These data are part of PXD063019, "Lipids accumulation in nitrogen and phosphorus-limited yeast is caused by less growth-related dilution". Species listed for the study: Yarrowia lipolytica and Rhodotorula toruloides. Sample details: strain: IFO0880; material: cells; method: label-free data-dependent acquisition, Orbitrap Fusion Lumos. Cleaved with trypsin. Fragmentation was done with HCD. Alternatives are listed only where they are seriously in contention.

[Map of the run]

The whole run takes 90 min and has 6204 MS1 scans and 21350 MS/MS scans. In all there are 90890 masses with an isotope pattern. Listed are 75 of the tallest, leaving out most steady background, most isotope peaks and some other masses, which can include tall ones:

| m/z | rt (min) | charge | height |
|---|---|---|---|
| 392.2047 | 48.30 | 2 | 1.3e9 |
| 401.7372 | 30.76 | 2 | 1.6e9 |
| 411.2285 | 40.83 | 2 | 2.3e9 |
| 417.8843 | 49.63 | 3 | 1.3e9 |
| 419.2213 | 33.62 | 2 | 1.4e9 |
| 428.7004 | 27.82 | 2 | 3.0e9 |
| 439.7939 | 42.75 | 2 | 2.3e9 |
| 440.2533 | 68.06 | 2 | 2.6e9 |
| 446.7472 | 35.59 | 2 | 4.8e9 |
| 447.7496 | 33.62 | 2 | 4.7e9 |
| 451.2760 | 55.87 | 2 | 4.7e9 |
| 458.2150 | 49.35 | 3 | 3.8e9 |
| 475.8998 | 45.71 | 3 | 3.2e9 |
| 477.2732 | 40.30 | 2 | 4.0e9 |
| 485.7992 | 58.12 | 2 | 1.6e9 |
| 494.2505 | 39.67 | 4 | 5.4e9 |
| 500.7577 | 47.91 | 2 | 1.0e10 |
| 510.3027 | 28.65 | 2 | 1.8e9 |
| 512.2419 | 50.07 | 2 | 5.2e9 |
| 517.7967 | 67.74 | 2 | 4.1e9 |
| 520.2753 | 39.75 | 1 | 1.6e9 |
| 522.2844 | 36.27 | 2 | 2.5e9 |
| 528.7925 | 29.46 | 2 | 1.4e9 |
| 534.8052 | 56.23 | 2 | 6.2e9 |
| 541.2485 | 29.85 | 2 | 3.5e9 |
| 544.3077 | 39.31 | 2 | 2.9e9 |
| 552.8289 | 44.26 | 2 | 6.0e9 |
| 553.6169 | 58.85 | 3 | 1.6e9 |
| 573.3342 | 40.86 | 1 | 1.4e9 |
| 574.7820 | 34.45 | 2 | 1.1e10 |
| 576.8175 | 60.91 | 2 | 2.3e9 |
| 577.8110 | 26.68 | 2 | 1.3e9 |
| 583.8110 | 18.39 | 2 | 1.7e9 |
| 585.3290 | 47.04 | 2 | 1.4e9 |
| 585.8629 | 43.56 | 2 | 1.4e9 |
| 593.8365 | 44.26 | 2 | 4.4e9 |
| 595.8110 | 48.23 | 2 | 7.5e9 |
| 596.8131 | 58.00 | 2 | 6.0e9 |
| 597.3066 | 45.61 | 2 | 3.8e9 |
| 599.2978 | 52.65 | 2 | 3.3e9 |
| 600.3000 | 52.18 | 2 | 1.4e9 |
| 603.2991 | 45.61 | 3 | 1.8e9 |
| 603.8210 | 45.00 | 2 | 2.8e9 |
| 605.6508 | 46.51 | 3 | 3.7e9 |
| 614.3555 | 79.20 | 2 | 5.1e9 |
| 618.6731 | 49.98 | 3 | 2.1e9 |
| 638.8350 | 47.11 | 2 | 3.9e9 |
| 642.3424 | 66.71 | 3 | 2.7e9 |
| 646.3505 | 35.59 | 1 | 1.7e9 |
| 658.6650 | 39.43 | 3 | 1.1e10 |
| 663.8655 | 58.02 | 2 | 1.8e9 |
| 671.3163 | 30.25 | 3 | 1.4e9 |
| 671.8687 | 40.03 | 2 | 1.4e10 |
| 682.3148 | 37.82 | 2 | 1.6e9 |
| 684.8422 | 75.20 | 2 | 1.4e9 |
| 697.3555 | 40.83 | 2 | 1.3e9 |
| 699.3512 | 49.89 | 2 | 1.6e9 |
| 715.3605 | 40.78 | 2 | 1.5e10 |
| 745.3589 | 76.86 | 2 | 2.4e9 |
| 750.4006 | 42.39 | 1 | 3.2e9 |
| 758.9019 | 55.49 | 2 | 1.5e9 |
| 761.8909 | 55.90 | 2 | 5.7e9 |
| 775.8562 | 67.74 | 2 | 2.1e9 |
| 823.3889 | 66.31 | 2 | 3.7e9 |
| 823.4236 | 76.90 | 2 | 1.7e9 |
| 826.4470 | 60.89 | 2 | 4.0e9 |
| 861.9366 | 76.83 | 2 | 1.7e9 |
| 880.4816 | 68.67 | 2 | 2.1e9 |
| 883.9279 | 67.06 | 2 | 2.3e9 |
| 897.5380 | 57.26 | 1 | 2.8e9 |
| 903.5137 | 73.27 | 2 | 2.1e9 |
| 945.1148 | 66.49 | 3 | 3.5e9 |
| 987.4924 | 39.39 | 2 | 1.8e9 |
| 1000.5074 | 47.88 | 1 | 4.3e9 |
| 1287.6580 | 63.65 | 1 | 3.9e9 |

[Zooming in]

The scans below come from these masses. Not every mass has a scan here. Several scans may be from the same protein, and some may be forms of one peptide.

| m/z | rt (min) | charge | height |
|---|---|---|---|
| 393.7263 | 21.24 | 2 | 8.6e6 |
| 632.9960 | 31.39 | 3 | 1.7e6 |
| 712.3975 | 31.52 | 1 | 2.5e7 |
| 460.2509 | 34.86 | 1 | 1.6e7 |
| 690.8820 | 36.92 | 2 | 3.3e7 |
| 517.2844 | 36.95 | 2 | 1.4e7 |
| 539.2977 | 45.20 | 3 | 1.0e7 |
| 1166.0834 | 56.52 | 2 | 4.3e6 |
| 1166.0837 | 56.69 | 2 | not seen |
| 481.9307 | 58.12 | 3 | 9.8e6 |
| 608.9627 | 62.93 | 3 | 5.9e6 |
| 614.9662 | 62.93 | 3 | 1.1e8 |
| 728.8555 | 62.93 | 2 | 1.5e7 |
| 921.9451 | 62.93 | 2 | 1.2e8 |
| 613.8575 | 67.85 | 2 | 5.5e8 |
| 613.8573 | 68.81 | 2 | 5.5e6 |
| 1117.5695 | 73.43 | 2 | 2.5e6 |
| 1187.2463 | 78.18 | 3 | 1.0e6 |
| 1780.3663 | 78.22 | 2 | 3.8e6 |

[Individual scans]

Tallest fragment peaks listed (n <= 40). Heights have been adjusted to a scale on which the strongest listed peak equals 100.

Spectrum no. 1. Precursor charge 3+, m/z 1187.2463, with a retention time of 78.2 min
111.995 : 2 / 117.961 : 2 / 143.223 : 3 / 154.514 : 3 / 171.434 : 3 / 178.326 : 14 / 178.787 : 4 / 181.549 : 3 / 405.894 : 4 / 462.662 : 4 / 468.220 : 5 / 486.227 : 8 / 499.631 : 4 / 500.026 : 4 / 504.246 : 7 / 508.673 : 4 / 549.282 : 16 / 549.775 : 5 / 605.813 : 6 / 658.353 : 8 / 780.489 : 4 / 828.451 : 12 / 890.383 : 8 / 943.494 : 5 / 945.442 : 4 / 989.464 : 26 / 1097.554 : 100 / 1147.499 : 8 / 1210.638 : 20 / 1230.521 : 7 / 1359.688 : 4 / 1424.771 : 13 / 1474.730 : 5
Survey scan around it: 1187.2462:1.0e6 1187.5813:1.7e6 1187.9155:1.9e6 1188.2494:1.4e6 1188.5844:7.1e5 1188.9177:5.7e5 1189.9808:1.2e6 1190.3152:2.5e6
Top hit: ASQGAAPSGYVPNTNADGTYNVTLIPGDGIGPEISR - 90%
From: Isocitrate dehydrogenase [NAD] subunit 2, mitochondrial (FGENESH: predicted gene_17.131, G1APK3)
Annotation:
468.220: b6-H2O
486.227: b6
504.246: internal-PSGYV
549.282: y11++
658.353: y6
828.451: y8
890.383: b10
943.494: y9
989.464: b11
1097.554: y11
1210.638: y12
1424.771: y14

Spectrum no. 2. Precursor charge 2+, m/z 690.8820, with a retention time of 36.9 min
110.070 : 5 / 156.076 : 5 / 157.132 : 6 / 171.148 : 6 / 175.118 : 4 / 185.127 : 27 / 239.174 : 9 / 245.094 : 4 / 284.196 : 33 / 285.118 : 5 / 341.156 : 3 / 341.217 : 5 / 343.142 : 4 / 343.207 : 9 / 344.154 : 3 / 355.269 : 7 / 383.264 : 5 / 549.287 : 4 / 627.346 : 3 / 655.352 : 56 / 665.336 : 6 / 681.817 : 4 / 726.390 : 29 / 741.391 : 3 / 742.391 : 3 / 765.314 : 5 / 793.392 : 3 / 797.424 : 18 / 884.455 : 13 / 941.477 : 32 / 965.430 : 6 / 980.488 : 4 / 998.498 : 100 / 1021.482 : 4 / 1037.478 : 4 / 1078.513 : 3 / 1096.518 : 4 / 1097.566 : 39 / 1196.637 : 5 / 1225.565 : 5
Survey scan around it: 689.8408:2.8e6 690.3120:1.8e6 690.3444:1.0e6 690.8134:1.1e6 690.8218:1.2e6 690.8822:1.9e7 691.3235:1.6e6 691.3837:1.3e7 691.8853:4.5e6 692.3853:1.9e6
Top hit: LAVVGGSAAPSQPAR - 99%
From: BY PROTMAP: gi|472586793|gb|EMS24312.1| WW/Rsp5/WWP domain containing protein [Rhodosporidium toruloides NP11] gi|647398206|emb|CDR41880.1| RHTO0S06e07426g1_1 [Rhodosporidium toruloides] (FGENESH: predicted gene_3.477, A0A0K3CC88)
Annotation:
157.132: a2
175.118: y1
185.127: b2
284.196: b3
343.207: y3
355.269: a4
383.264: b4
549.287: y12++
655.352: y6
726.390: y7
797.424: y8
884.455: y9
941.477: y10
980.488: y11-H2O
998.498: y11
1097.566: y12
1196.637: y13

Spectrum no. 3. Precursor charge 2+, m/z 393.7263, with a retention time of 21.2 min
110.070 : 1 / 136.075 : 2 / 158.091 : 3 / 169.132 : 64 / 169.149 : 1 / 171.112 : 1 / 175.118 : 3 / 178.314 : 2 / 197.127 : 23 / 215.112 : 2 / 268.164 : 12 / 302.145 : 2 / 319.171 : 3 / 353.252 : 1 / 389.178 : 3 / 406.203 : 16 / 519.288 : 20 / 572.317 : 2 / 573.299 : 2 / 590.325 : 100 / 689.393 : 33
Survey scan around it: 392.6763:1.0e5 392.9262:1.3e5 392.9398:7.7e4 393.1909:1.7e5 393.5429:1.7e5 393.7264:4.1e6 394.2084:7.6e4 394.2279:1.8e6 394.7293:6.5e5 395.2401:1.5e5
Top hit: PVALSSGR - 99%
From: Ribosomal protein S9/S16-domain containing protein (FGENESH: predicted gene_3.396, A0A0K3C8M3)
Annotation:
158.091: y1-NH3
169.132: a2
171.112: internal-VA
175.118: y1
197.127: b2
215.112: y2-NH3
268.164: b3
302.145: y3-NH3
319.171: y3
389.178: y4-NH3
406.203: y4
519.288: y5
572.317: y6-H2O
573.299: y6-NH3
590.325: y6
689.393: y7

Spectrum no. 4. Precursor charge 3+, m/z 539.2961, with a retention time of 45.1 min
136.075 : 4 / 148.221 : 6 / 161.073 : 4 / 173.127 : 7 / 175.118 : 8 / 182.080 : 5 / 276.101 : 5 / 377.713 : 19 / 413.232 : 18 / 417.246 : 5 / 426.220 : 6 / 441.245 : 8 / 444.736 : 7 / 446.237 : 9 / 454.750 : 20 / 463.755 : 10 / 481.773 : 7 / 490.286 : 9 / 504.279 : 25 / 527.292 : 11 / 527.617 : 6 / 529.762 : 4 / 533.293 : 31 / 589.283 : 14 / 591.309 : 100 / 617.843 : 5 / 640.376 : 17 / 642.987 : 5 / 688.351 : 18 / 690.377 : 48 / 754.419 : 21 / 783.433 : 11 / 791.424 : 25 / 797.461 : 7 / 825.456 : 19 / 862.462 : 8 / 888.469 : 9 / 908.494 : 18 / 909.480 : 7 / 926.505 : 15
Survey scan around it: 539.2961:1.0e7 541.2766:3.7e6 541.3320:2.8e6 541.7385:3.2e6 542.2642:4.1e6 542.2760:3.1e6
Top hit: TARPTLNATVSSLER - 99%
From: Ribosomal protein S9/S16-domain containing protein (FGENESH: predicted gene_3.396, A0A0K3C8M3)
Annotation:
175.118: y1
377.713: b7++
413.232: b8++
417.246: y3
454.750: b9-H2O++
463.755: b9++
504.279: y4
527.292: b5
533.293: p-H2O+++
591.309: y5
640.376: b6
690.377: y6
754.419: b7
791.424: y7
797.461: a8
825.456: b8
862.462: y8
908.494: b9-H2O
909.480: b9-NH3
926.505: b9

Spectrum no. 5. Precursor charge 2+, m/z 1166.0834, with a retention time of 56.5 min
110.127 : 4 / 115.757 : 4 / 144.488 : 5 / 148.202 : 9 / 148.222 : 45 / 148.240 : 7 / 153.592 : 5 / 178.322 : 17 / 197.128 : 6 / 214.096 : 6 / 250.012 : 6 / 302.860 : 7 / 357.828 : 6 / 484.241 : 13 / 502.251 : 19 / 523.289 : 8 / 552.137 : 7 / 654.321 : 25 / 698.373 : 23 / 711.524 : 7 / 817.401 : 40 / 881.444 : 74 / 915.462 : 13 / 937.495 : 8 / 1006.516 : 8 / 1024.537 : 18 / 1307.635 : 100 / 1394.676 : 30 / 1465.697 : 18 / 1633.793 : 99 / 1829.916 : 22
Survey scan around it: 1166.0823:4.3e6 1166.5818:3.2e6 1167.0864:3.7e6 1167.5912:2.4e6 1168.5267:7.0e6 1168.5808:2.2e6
Top hit: LTSAEPVPAASPPTMPPTGPAADR - 90%
From: BY PROTMAP: gi|472586793|gb|EMS24312.1| WW/Rsp5/WWP domain containing protein [Rhodosporidium toruloides NP11] gi|647398206|emb|CDR41880.1| RHTO0S06e07426g1_1 [Rhodosporidium toruloides] (FGENESH: predicted gene_3.477, A0A0K3CC88)
Annotation:
197.128: b2-H2O
484.241: b5-H2O
502.251: b5
523.289: internal-PVPAAS
654.321: y13++
698.373: b7
817.401: y17++
881.444: y9
915.462: y19++
937.495: b10
1006.516: b11-H2O
1024.537: b11
1307.635: y13
1394.676: y14
1465.697: y15
1633.793: y17
1829.916: y19

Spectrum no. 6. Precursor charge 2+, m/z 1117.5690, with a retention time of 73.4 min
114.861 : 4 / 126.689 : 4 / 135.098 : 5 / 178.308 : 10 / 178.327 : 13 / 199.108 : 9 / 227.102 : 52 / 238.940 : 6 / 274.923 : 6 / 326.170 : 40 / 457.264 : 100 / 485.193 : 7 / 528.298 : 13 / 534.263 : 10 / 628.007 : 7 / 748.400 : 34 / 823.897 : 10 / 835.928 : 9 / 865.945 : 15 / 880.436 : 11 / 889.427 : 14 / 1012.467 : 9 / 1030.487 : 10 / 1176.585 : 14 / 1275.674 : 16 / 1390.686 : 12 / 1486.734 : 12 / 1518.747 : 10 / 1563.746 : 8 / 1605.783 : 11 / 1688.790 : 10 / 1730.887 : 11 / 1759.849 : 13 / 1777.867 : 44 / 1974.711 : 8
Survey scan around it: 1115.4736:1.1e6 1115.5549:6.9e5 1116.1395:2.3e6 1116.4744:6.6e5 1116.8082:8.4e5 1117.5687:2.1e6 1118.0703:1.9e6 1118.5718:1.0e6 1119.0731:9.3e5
Top hit: unassigned

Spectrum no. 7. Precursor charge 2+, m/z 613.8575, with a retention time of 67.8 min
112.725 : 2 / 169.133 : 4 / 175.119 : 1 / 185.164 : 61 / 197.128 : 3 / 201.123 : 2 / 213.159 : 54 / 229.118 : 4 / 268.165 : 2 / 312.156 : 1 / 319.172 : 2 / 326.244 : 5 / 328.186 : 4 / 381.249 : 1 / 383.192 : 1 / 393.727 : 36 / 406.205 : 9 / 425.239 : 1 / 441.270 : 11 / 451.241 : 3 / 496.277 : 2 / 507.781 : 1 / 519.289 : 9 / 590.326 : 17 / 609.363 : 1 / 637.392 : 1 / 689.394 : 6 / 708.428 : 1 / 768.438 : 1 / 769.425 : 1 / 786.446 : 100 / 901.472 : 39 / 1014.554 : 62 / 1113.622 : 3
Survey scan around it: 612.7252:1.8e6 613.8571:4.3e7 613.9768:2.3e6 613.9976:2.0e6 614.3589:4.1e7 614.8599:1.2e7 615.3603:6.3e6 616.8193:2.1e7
Compared with scan 3, this peptide measures about 440.26 Da heavier. Recurring here: scan 3's y1, y3, y4, y5, y6 and y7. Shifted by that mass: that scan's b2 to 637.392 (b6 here), b3 to 708.428 (b7 here).
Top hit: LVLDPVALSSGR - 99%
From: Ribosomal protein S9/S16-domain containing protein (FGENESH: predicted gene_3.396, A0A0K3C8M3)
Annotation:
169.133: internal-PV-CO
175.119: y1
185.164: a2
197.128: internal-PV
201.123: internal-LS
213.159: b2
229.118: internal-LD
268.165: internal-PVA
312.156: internal-DPV
319.172: y3
326.244: b3
328.186: internal-VLD
381.249: internal-PVAL
383.192: internal-DPVA
393.727: y8++
406.205: y4
425.239: internal-VLDP
441.270: b4
451.241: y9++
507.781: y10++
519.289: y5
590.326: y6
637.392: b6
689.394: y7
708.428: b7
768.438: y8-H2O
769.425: y8-NH3
786.446: y8
901.472: y9
1014.554: y10
1113.622: y11

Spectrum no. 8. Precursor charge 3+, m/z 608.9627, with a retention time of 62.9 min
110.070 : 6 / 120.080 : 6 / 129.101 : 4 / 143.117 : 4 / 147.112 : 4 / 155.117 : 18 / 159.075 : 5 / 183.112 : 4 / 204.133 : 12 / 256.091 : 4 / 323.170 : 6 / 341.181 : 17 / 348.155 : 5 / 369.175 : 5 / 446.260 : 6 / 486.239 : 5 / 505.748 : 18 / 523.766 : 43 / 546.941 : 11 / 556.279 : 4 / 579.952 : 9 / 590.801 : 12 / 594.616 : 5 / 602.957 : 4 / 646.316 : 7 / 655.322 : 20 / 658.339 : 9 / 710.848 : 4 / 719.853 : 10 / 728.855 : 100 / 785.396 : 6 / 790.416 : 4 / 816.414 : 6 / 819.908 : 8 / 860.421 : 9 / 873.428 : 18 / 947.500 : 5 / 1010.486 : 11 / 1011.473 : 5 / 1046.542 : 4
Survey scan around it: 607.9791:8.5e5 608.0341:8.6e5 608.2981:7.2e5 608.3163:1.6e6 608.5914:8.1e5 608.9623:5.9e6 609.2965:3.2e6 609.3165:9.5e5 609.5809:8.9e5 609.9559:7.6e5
Top hit: DAS(-h2o)IFEAVHGSAPDIEGK - 75%; alternatively D(-h2o)ASIFEAVHGSAPDIEGK - 10%
From: Isocitrate dehydrogenase [NAD] subunit 2, mitochondrial (FGENESH: predicted gene_17.131, G1APK3)
Annotation (first sequence):
110.070: imm. H
120.080: imm. F
129.101: y1-H2O
147.112: y1
155.117: internal-S(-h2o)I-CO
159.075: a2
183.112: internal-S(-h2o)I
204.133: y2
256.091: b3
341.181: a4
348.155: internal-FEA
369.175: b4
446.260: y4
505.748: y10++
546.941: y16+++
590.801: y12++
602.957: p-H2O+++
646.316: y13-H2O++
655.322: y13++
658.339: y6
719.853: y14-H2O++
728.855: y14++
785.396: y15++
816.414: y8
819.908: y16++
873.428: y9
1010.486: y10

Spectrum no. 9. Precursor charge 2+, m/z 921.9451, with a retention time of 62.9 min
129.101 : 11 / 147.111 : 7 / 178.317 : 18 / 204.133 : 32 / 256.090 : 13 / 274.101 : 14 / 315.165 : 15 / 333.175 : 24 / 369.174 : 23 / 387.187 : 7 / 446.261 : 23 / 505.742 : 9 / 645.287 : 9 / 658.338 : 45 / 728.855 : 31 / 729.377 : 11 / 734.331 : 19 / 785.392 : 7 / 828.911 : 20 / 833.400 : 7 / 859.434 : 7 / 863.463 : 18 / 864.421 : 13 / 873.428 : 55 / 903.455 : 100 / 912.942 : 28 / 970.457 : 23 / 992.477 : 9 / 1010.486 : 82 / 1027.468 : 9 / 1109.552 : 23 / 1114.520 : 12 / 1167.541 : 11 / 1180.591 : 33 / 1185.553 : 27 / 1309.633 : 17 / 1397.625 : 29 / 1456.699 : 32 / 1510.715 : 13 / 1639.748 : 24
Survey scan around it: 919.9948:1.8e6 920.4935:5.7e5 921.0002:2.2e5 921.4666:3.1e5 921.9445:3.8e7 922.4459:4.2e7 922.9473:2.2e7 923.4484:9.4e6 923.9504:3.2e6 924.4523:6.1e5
Top hit: DASIFEAVHGSAPDIEGK - 99%
From: Isocitrate dehydrogenase [NAD] subunit 2, mitochondrial (FGENESH: predicted gene_17.131, G1APK3)
Annotation:
129.101: y1-H2O
147.111: y1
204.133: y2
256.090: b3-H2O
274.101: b3
315.165: y3-H2O
333.175: y3
369.174: b4-H2O
387.187: b4
446.261: y4
505.742: y10++
645.287: b6-H2O
658.338: y6
728.855: y14++
729.377: y7
734.331: b7
785.392: y15++
828.911: y16++
833.400: b8
864.421: y17++
873.428: y9
912.942: p-H2O++
970.457: b9
992.477: y10-H2O
1010.486: y10
1027.468: b10
1109.552: y11
1114.520: b11
1167.541: b12-H2O
1180.591: y12
1185.553: b12
1309.633: y13
1397.625: b14
1456.699: y14
1510.715: b15
1639.748: b16

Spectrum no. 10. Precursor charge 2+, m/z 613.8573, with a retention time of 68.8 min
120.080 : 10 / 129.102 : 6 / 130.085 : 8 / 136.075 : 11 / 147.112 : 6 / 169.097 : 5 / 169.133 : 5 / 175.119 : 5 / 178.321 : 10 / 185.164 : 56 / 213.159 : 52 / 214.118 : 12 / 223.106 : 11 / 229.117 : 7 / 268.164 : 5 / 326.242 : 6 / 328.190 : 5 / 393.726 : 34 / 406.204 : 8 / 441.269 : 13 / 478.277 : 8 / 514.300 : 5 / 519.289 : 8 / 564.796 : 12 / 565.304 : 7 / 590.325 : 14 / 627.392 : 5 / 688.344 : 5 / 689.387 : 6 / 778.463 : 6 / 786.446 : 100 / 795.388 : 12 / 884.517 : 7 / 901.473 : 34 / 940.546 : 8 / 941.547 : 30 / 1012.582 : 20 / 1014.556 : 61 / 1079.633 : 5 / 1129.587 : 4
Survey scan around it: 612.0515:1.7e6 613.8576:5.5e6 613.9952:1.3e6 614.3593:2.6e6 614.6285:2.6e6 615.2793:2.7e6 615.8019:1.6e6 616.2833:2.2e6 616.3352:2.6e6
Same precursor as scan 7. Shared peaks include scan 7's y4, y5, y6, y7, y8, y8++, y9 and y10.
Top hit: LVLDPVALSSGR - 99%
From: Ribosomal protein S9/S16-domain containing protein (FGENESH: predicted gene_3.396, A0A0K3C8M3)
Annotation:
175.119: y1
185.164: a2
213.159: b2
229.117: internal-LD
268.164: internal-PVA
326.242: b3
393.726: y8++
406.204: y4
441.269: b4
519.289: y5
590.325: y6
689.387: y7
786.446: y8
901.473: y9
1014.556: y10

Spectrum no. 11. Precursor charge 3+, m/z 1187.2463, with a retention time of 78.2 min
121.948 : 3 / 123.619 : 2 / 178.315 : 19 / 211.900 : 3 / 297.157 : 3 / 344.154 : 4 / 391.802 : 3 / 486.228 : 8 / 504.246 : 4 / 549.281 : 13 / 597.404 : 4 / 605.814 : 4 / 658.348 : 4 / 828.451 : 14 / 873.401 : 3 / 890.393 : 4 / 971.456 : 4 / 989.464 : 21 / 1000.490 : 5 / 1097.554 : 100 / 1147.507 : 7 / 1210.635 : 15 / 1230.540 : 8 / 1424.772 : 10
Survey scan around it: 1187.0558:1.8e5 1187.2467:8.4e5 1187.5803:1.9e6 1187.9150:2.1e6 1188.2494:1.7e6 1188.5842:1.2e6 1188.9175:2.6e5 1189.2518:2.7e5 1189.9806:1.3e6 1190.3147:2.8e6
The same precursor as scan 1 and at about the same time. Shared peaks include scan 1's b10, b11, y6, y8, y11, y11++, y12 and y14.
Top hit: ASQGAAPSGYVPNTNADGTYNVTLIPGDGIGPEISR - 90%
From: Isocitrate dehydrogenase [NAD] subunit 2, mitochondrial (FGENESH: predicted gene_17.131, G1APK3)
Annotation:
297.157: internal-GAAP
344.154: b4
486.228: b6
504.246: internal-PSGYV
549.281: y11++
605.814: y12++
658.348: y6
828.451: y8
890.393: b10
971.456: b11-H2O
989.464: b11
1000.490: y10
1097.554: y11
1210.635: y12
1424.772: y14

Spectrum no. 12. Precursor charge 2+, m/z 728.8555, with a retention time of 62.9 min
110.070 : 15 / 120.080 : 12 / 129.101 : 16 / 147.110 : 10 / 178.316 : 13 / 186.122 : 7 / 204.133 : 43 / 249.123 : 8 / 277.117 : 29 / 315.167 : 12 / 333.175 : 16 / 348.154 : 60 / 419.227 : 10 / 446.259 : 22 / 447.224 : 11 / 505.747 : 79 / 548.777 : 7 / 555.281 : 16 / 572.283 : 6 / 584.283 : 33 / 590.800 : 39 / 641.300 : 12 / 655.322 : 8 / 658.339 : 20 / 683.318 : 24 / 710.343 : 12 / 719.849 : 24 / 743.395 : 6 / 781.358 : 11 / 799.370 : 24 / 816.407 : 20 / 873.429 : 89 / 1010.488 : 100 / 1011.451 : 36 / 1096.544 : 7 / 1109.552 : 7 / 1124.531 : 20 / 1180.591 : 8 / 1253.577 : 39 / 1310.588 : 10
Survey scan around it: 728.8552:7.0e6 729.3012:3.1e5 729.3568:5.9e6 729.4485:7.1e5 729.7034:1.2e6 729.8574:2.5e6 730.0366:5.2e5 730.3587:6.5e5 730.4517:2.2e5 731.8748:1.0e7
Compared with scan 9, this peptide measures about 386.18 Da lighter. The two peak together, so the shorter may have broken off the longer in the ion source. The peaks in common include scan 9's y3, y4, y6, y9, y10, y10++, y11 and y12. Moved by the same mass: scan 9's b7 to 348.154 (b3 here), b8 to 447.224 (b4 here), b9 to 584.283 (b5 here), b10 to 641.300 (b6 here), b12 to 799.370 (b8 here).
Top hit: FEAVHGSAPDIEGK - 99%
From: Isocitrate dehydrogenase [NAD] subunit 2, mitochondrial (FGENESH: predicted gene_17.131, G1APK3)
Annotation:
110.070: imm. H
120.080: imm. F
129.101: y1-H2O
147.110: y1
186.122: y2-H2O
204.133: y2
249.123: a2
277.117: b2
315.167: y3-H2O
333.175: y3
348.154: b3
419.227: a4
446.259: y4
447.224: b4
505.747: y10++
555.281: y11++
584.283: b5
590.800: y12++
641.300: b6
655.322: y13++
658.339: y6
719.849: p-H2O++
781.358: b8-H2O
799.370: b8
816.407: y8
873.429: y9
1010.488: y10
1011.451: b10
1096.544: a11
1109.552: y11
1124.531: b11
1180.591: y12
1253.577: b12
1310.588: b13

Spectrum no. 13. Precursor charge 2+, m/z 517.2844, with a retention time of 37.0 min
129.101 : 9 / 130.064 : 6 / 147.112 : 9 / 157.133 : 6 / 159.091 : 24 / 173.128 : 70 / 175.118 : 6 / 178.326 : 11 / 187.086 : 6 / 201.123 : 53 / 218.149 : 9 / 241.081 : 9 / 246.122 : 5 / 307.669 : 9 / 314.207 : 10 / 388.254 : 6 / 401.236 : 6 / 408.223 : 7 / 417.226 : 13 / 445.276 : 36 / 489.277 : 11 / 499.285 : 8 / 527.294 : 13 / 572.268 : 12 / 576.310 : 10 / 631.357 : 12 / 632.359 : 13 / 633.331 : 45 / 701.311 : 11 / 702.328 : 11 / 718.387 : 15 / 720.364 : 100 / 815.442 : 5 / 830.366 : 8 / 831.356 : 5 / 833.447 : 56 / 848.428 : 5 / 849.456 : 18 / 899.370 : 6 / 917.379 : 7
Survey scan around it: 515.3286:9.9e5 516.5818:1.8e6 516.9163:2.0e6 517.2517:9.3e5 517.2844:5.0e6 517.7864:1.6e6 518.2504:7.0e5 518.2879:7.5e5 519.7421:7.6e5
Top hit: SLLSGSGAVSR - 99%
From: Golgi apparatus membrane protein TVP38 (FGENESH: predicted gene_9.284, A0A0K3CK63)
Annotation:
173.128: a2
175.118: y1
201.123: b2
314.207: b3
401.236: b4
408.223: y9-H2O++
417.226: y9++
489.277: y5
576.310: y6
633.331: y7
720.364: y8
815.442: y9-H2O
833.447: y9

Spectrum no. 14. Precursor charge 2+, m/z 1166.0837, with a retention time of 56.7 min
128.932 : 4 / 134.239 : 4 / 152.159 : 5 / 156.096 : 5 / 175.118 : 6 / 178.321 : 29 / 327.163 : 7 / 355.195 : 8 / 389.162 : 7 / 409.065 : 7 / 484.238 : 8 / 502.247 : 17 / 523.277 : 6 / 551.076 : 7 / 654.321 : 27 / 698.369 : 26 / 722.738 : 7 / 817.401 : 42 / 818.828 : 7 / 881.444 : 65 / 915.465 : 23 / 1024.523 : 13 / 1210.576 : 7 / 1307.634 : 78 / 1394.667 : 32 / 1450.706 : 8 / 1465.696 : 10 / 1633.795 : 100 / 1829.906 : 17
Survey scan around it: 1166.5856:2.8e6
Same precursor as scan 5 and at about the same time. The peaks in common include that scan's y13, y13++, y14, y15, y17, y17++, y19 and y19++.
Top hit: LTSAEPVPAASPPTMPPTGPAADR - 90%
From: BY PROTMAP: gi|472586793|gb|EMS24312.1| WW/Rsp5/WWP domain containing protein [Rhodosporidium toruloides NP11] gi|647398206|emb|CDR41880.1| RHTO0S06e07426g1_1 [Rhodosporidium toruloides] (FGENESH: predicted gene_3.477, A0A0K3CC88)
Annotation:
175.118: y1
327.163: internal-PAAS
355.195: b4-H2O
389.162: internal-TSAE
484.238: b5-H2O
502.247: b5
654.321: y13++
698.369: b7
817.401: y17++
881.444: y9
915.465: y19++
1024.523: b11
1210.576: y12
1307.634: y13
1394.667: y14
1450.706: b15
1465.696: y15
1633.795: y17
1829.906: y19

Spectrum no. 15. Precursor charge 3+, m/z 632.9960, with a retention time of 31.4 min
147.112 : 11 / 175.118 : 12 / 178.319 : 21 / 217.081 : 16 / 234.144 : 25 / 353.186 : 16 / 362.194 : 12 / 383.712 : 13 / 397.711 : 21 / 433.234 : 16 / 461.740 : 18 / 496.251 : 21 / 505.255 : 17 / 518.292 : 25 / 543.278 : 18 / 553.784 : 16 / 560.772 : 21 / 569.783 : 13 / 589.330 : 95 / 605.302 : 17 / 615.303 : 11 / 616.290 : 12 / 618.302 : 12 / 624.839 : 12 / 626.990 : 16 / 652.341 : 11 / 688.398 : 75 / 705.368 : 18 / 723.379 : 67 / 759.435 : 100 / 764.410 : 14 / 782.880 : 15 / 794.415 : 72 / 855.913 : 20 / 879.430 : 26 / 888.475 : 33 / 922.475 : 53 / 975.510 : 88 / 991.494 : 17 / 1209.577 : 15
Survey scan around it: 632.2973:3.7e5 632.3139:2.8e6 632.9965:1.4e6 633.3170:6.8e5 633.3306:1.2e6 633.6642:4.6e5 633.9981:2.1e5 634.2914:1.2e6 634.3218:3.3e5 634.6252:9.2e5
Top hit: IVHGSGTAAQSEAVANAVSK - 99%
From: Ribosomal protein S9/S16-domain containing protein (FGENESH: predicted gene_3.396, A0A0K3C8M3)
Annotation:
147.112: y1
217.081: internal-SE
234.144: y2
353.186: b8-H2O++
362.194: b8++
397.711: b9++
461.740: b10++
496.251: b11-H2O++
505.255: b11++
518.292: y5
543.278: y11-H2O++
560.772: b12-H2O++
569.783: b12++
589.330: y6
605.302: b13++
626.990: p-H2O+++
652.341: b7
688.398: y7
705.368: b8-H2O
723.379: b8
759.435: y8
782.880: b17++
794.415: b9
888.475: y9
922.475: b10
975.510: y10
991.494: b11-H2O
1209.577: b13

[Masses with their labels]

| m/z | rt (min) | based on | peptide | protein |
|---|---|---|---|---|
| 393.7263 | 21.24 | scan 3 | PVALSSGR | Ribosomal protein S9/S16-domain containing protein (A0A0K3C8M3) |
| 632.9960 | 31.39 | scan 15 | IVHGSGTAAQSEAVANAVSK | Ribosomal protein S9/S16-domain containing protein (A0A0K3C8M3) |
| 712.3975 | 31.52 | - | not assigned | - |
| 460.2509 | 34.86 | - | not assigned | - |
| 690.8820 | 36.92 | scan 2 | LAVVGGSAAPSQPAR | BY PROTMAP: gi|472586793|gb|EMS24312.1| WW/Rsp5/WWP domain containing protein [Rhodosporidium toruloides NP11] gi|647398206|emb|CDR41880.1| RHTO0S06e07426g1_1 [Rhodosporidium toruloides] (A0A0K3CC88) |
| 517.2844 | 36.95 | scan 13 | SLLSGSGAVSR | Golgi apparatus membrane protein TVP38 (A0A0K3CK63) |
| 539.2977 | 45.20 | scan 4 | TARPTLNATVSSLER | Ribosomal protein S9/S16-domain containing protein (A0A0K3C8M3) |
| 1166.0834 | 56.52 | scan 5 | LTSAEPVPAASPPTMPPTGPAADR | BY PROTMAP: gi|472586793|gb|EMS24312.1| WW/Rsp5/WWP domain containing protein [Rhodosporidium toruloides NP11] gi|647398206|emb|CDR41880.1| RHTO0S06e07426g1_1 [Rhodosporidium toruloides] (A0A0K3CC88) |
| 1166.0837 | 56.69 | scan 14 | LTSAEPVPAASPPTMPPTGPAADR | BY PROTMAP: gi|472586793|gb|EMS24312.1| WW/Rsp5/WWP domain containing protein [Rhodosporidium toruloides NP11] gi|647398206|emb|CDR41880.1| RHTO0S06e07426g1_1 [Rhodosporidium toruloides] (A0A0K3CC88) |
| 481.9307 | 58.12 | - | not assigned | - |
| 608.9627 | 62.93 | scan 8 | DAS(-h2o)IFEAVHGSAPDIEGK (site uncertain) | Isocitrate dehydrogenase [NAD] subunit 2, mitochondrial (G1APK3) |
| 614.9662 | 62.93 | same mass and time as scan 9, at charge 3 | DASIFEAVHGSAPDIEGK | Isocitrate dehydrogenase [NAD] subunit 2, mitochondrial (G1APK3) |
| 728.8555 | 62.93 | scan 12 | FEAVHGSAPDIEGK | Isocitrate dehydrogenase [NAD] subunit 2, mitochondrial (G1APK3) |
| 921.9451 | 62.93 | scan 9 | DASIFEAVHGSAPDIEGK | Isocitrate dehydrogenase [NAD] subunit 2, mitochondrial (G1APK3) |
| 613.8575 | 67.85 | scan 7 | LVLDPVALSSGR | Ribosomal protein S9/S16-domain containing protein (A0A0K3C8M3) |
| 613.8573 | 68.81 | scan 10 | LVLDPVALSSGR | Ribosomal protein S9/S16-domain containing protein (A0A0K3C8M3) |
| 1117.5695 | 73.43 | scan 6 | not assigned | - |
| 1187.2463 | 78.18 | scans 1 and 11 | ASQGAAPSGYVPNTNADGTYNVTLIPGDGIGPEISR | Isocitrate dehydrogenase [NAD] subunit 2, mitochondrial (G1APK3) |
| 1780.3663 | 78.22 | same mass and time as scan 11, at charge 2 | ASQGAAPSGYVPNTNADGTYNVTLIPGDGIGPEISR | Isocitrate dehydrogenase [NAD] subunit 2, mitochondrial (G1APK3) |

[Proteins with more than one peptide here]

- Scans 1, 8, 9, 11 and 12: 3 peptides of Isocitrate dehydrogenase [NAD] subunit 2, mitochondrial (FGENESH: predicted gene_17.131, G1APK3). These scans cover residues 23-58 and 292-309 of its 371 residues.
- Scans 2, 5 and 14: 2 peptides of BY PROTMAP: gi|472586793|gb|EMS24312.1| WW/Rsp5/WWP domain containing protein [Rhodosporidium toruloides NP11] gi|647398206|emb|CDR41880.1| RHTO0S06e07426g1_1 [Rhodosporidium toruloides] (FGENESH: predicted gene_3.477, A0A0K3CC88). These scans cover residues 221-244 and 479-493 of its 937 residues.
- Scans 3, 4, 7, 10 and 15: 4 peptides of Ribosomal protein S9/S16-domain containing protein (FGENESH: predicted gene_3.396, A0A0K3C8M3). These scans cover residues 59-73, 178-189 and 322-341 of its 399 residues.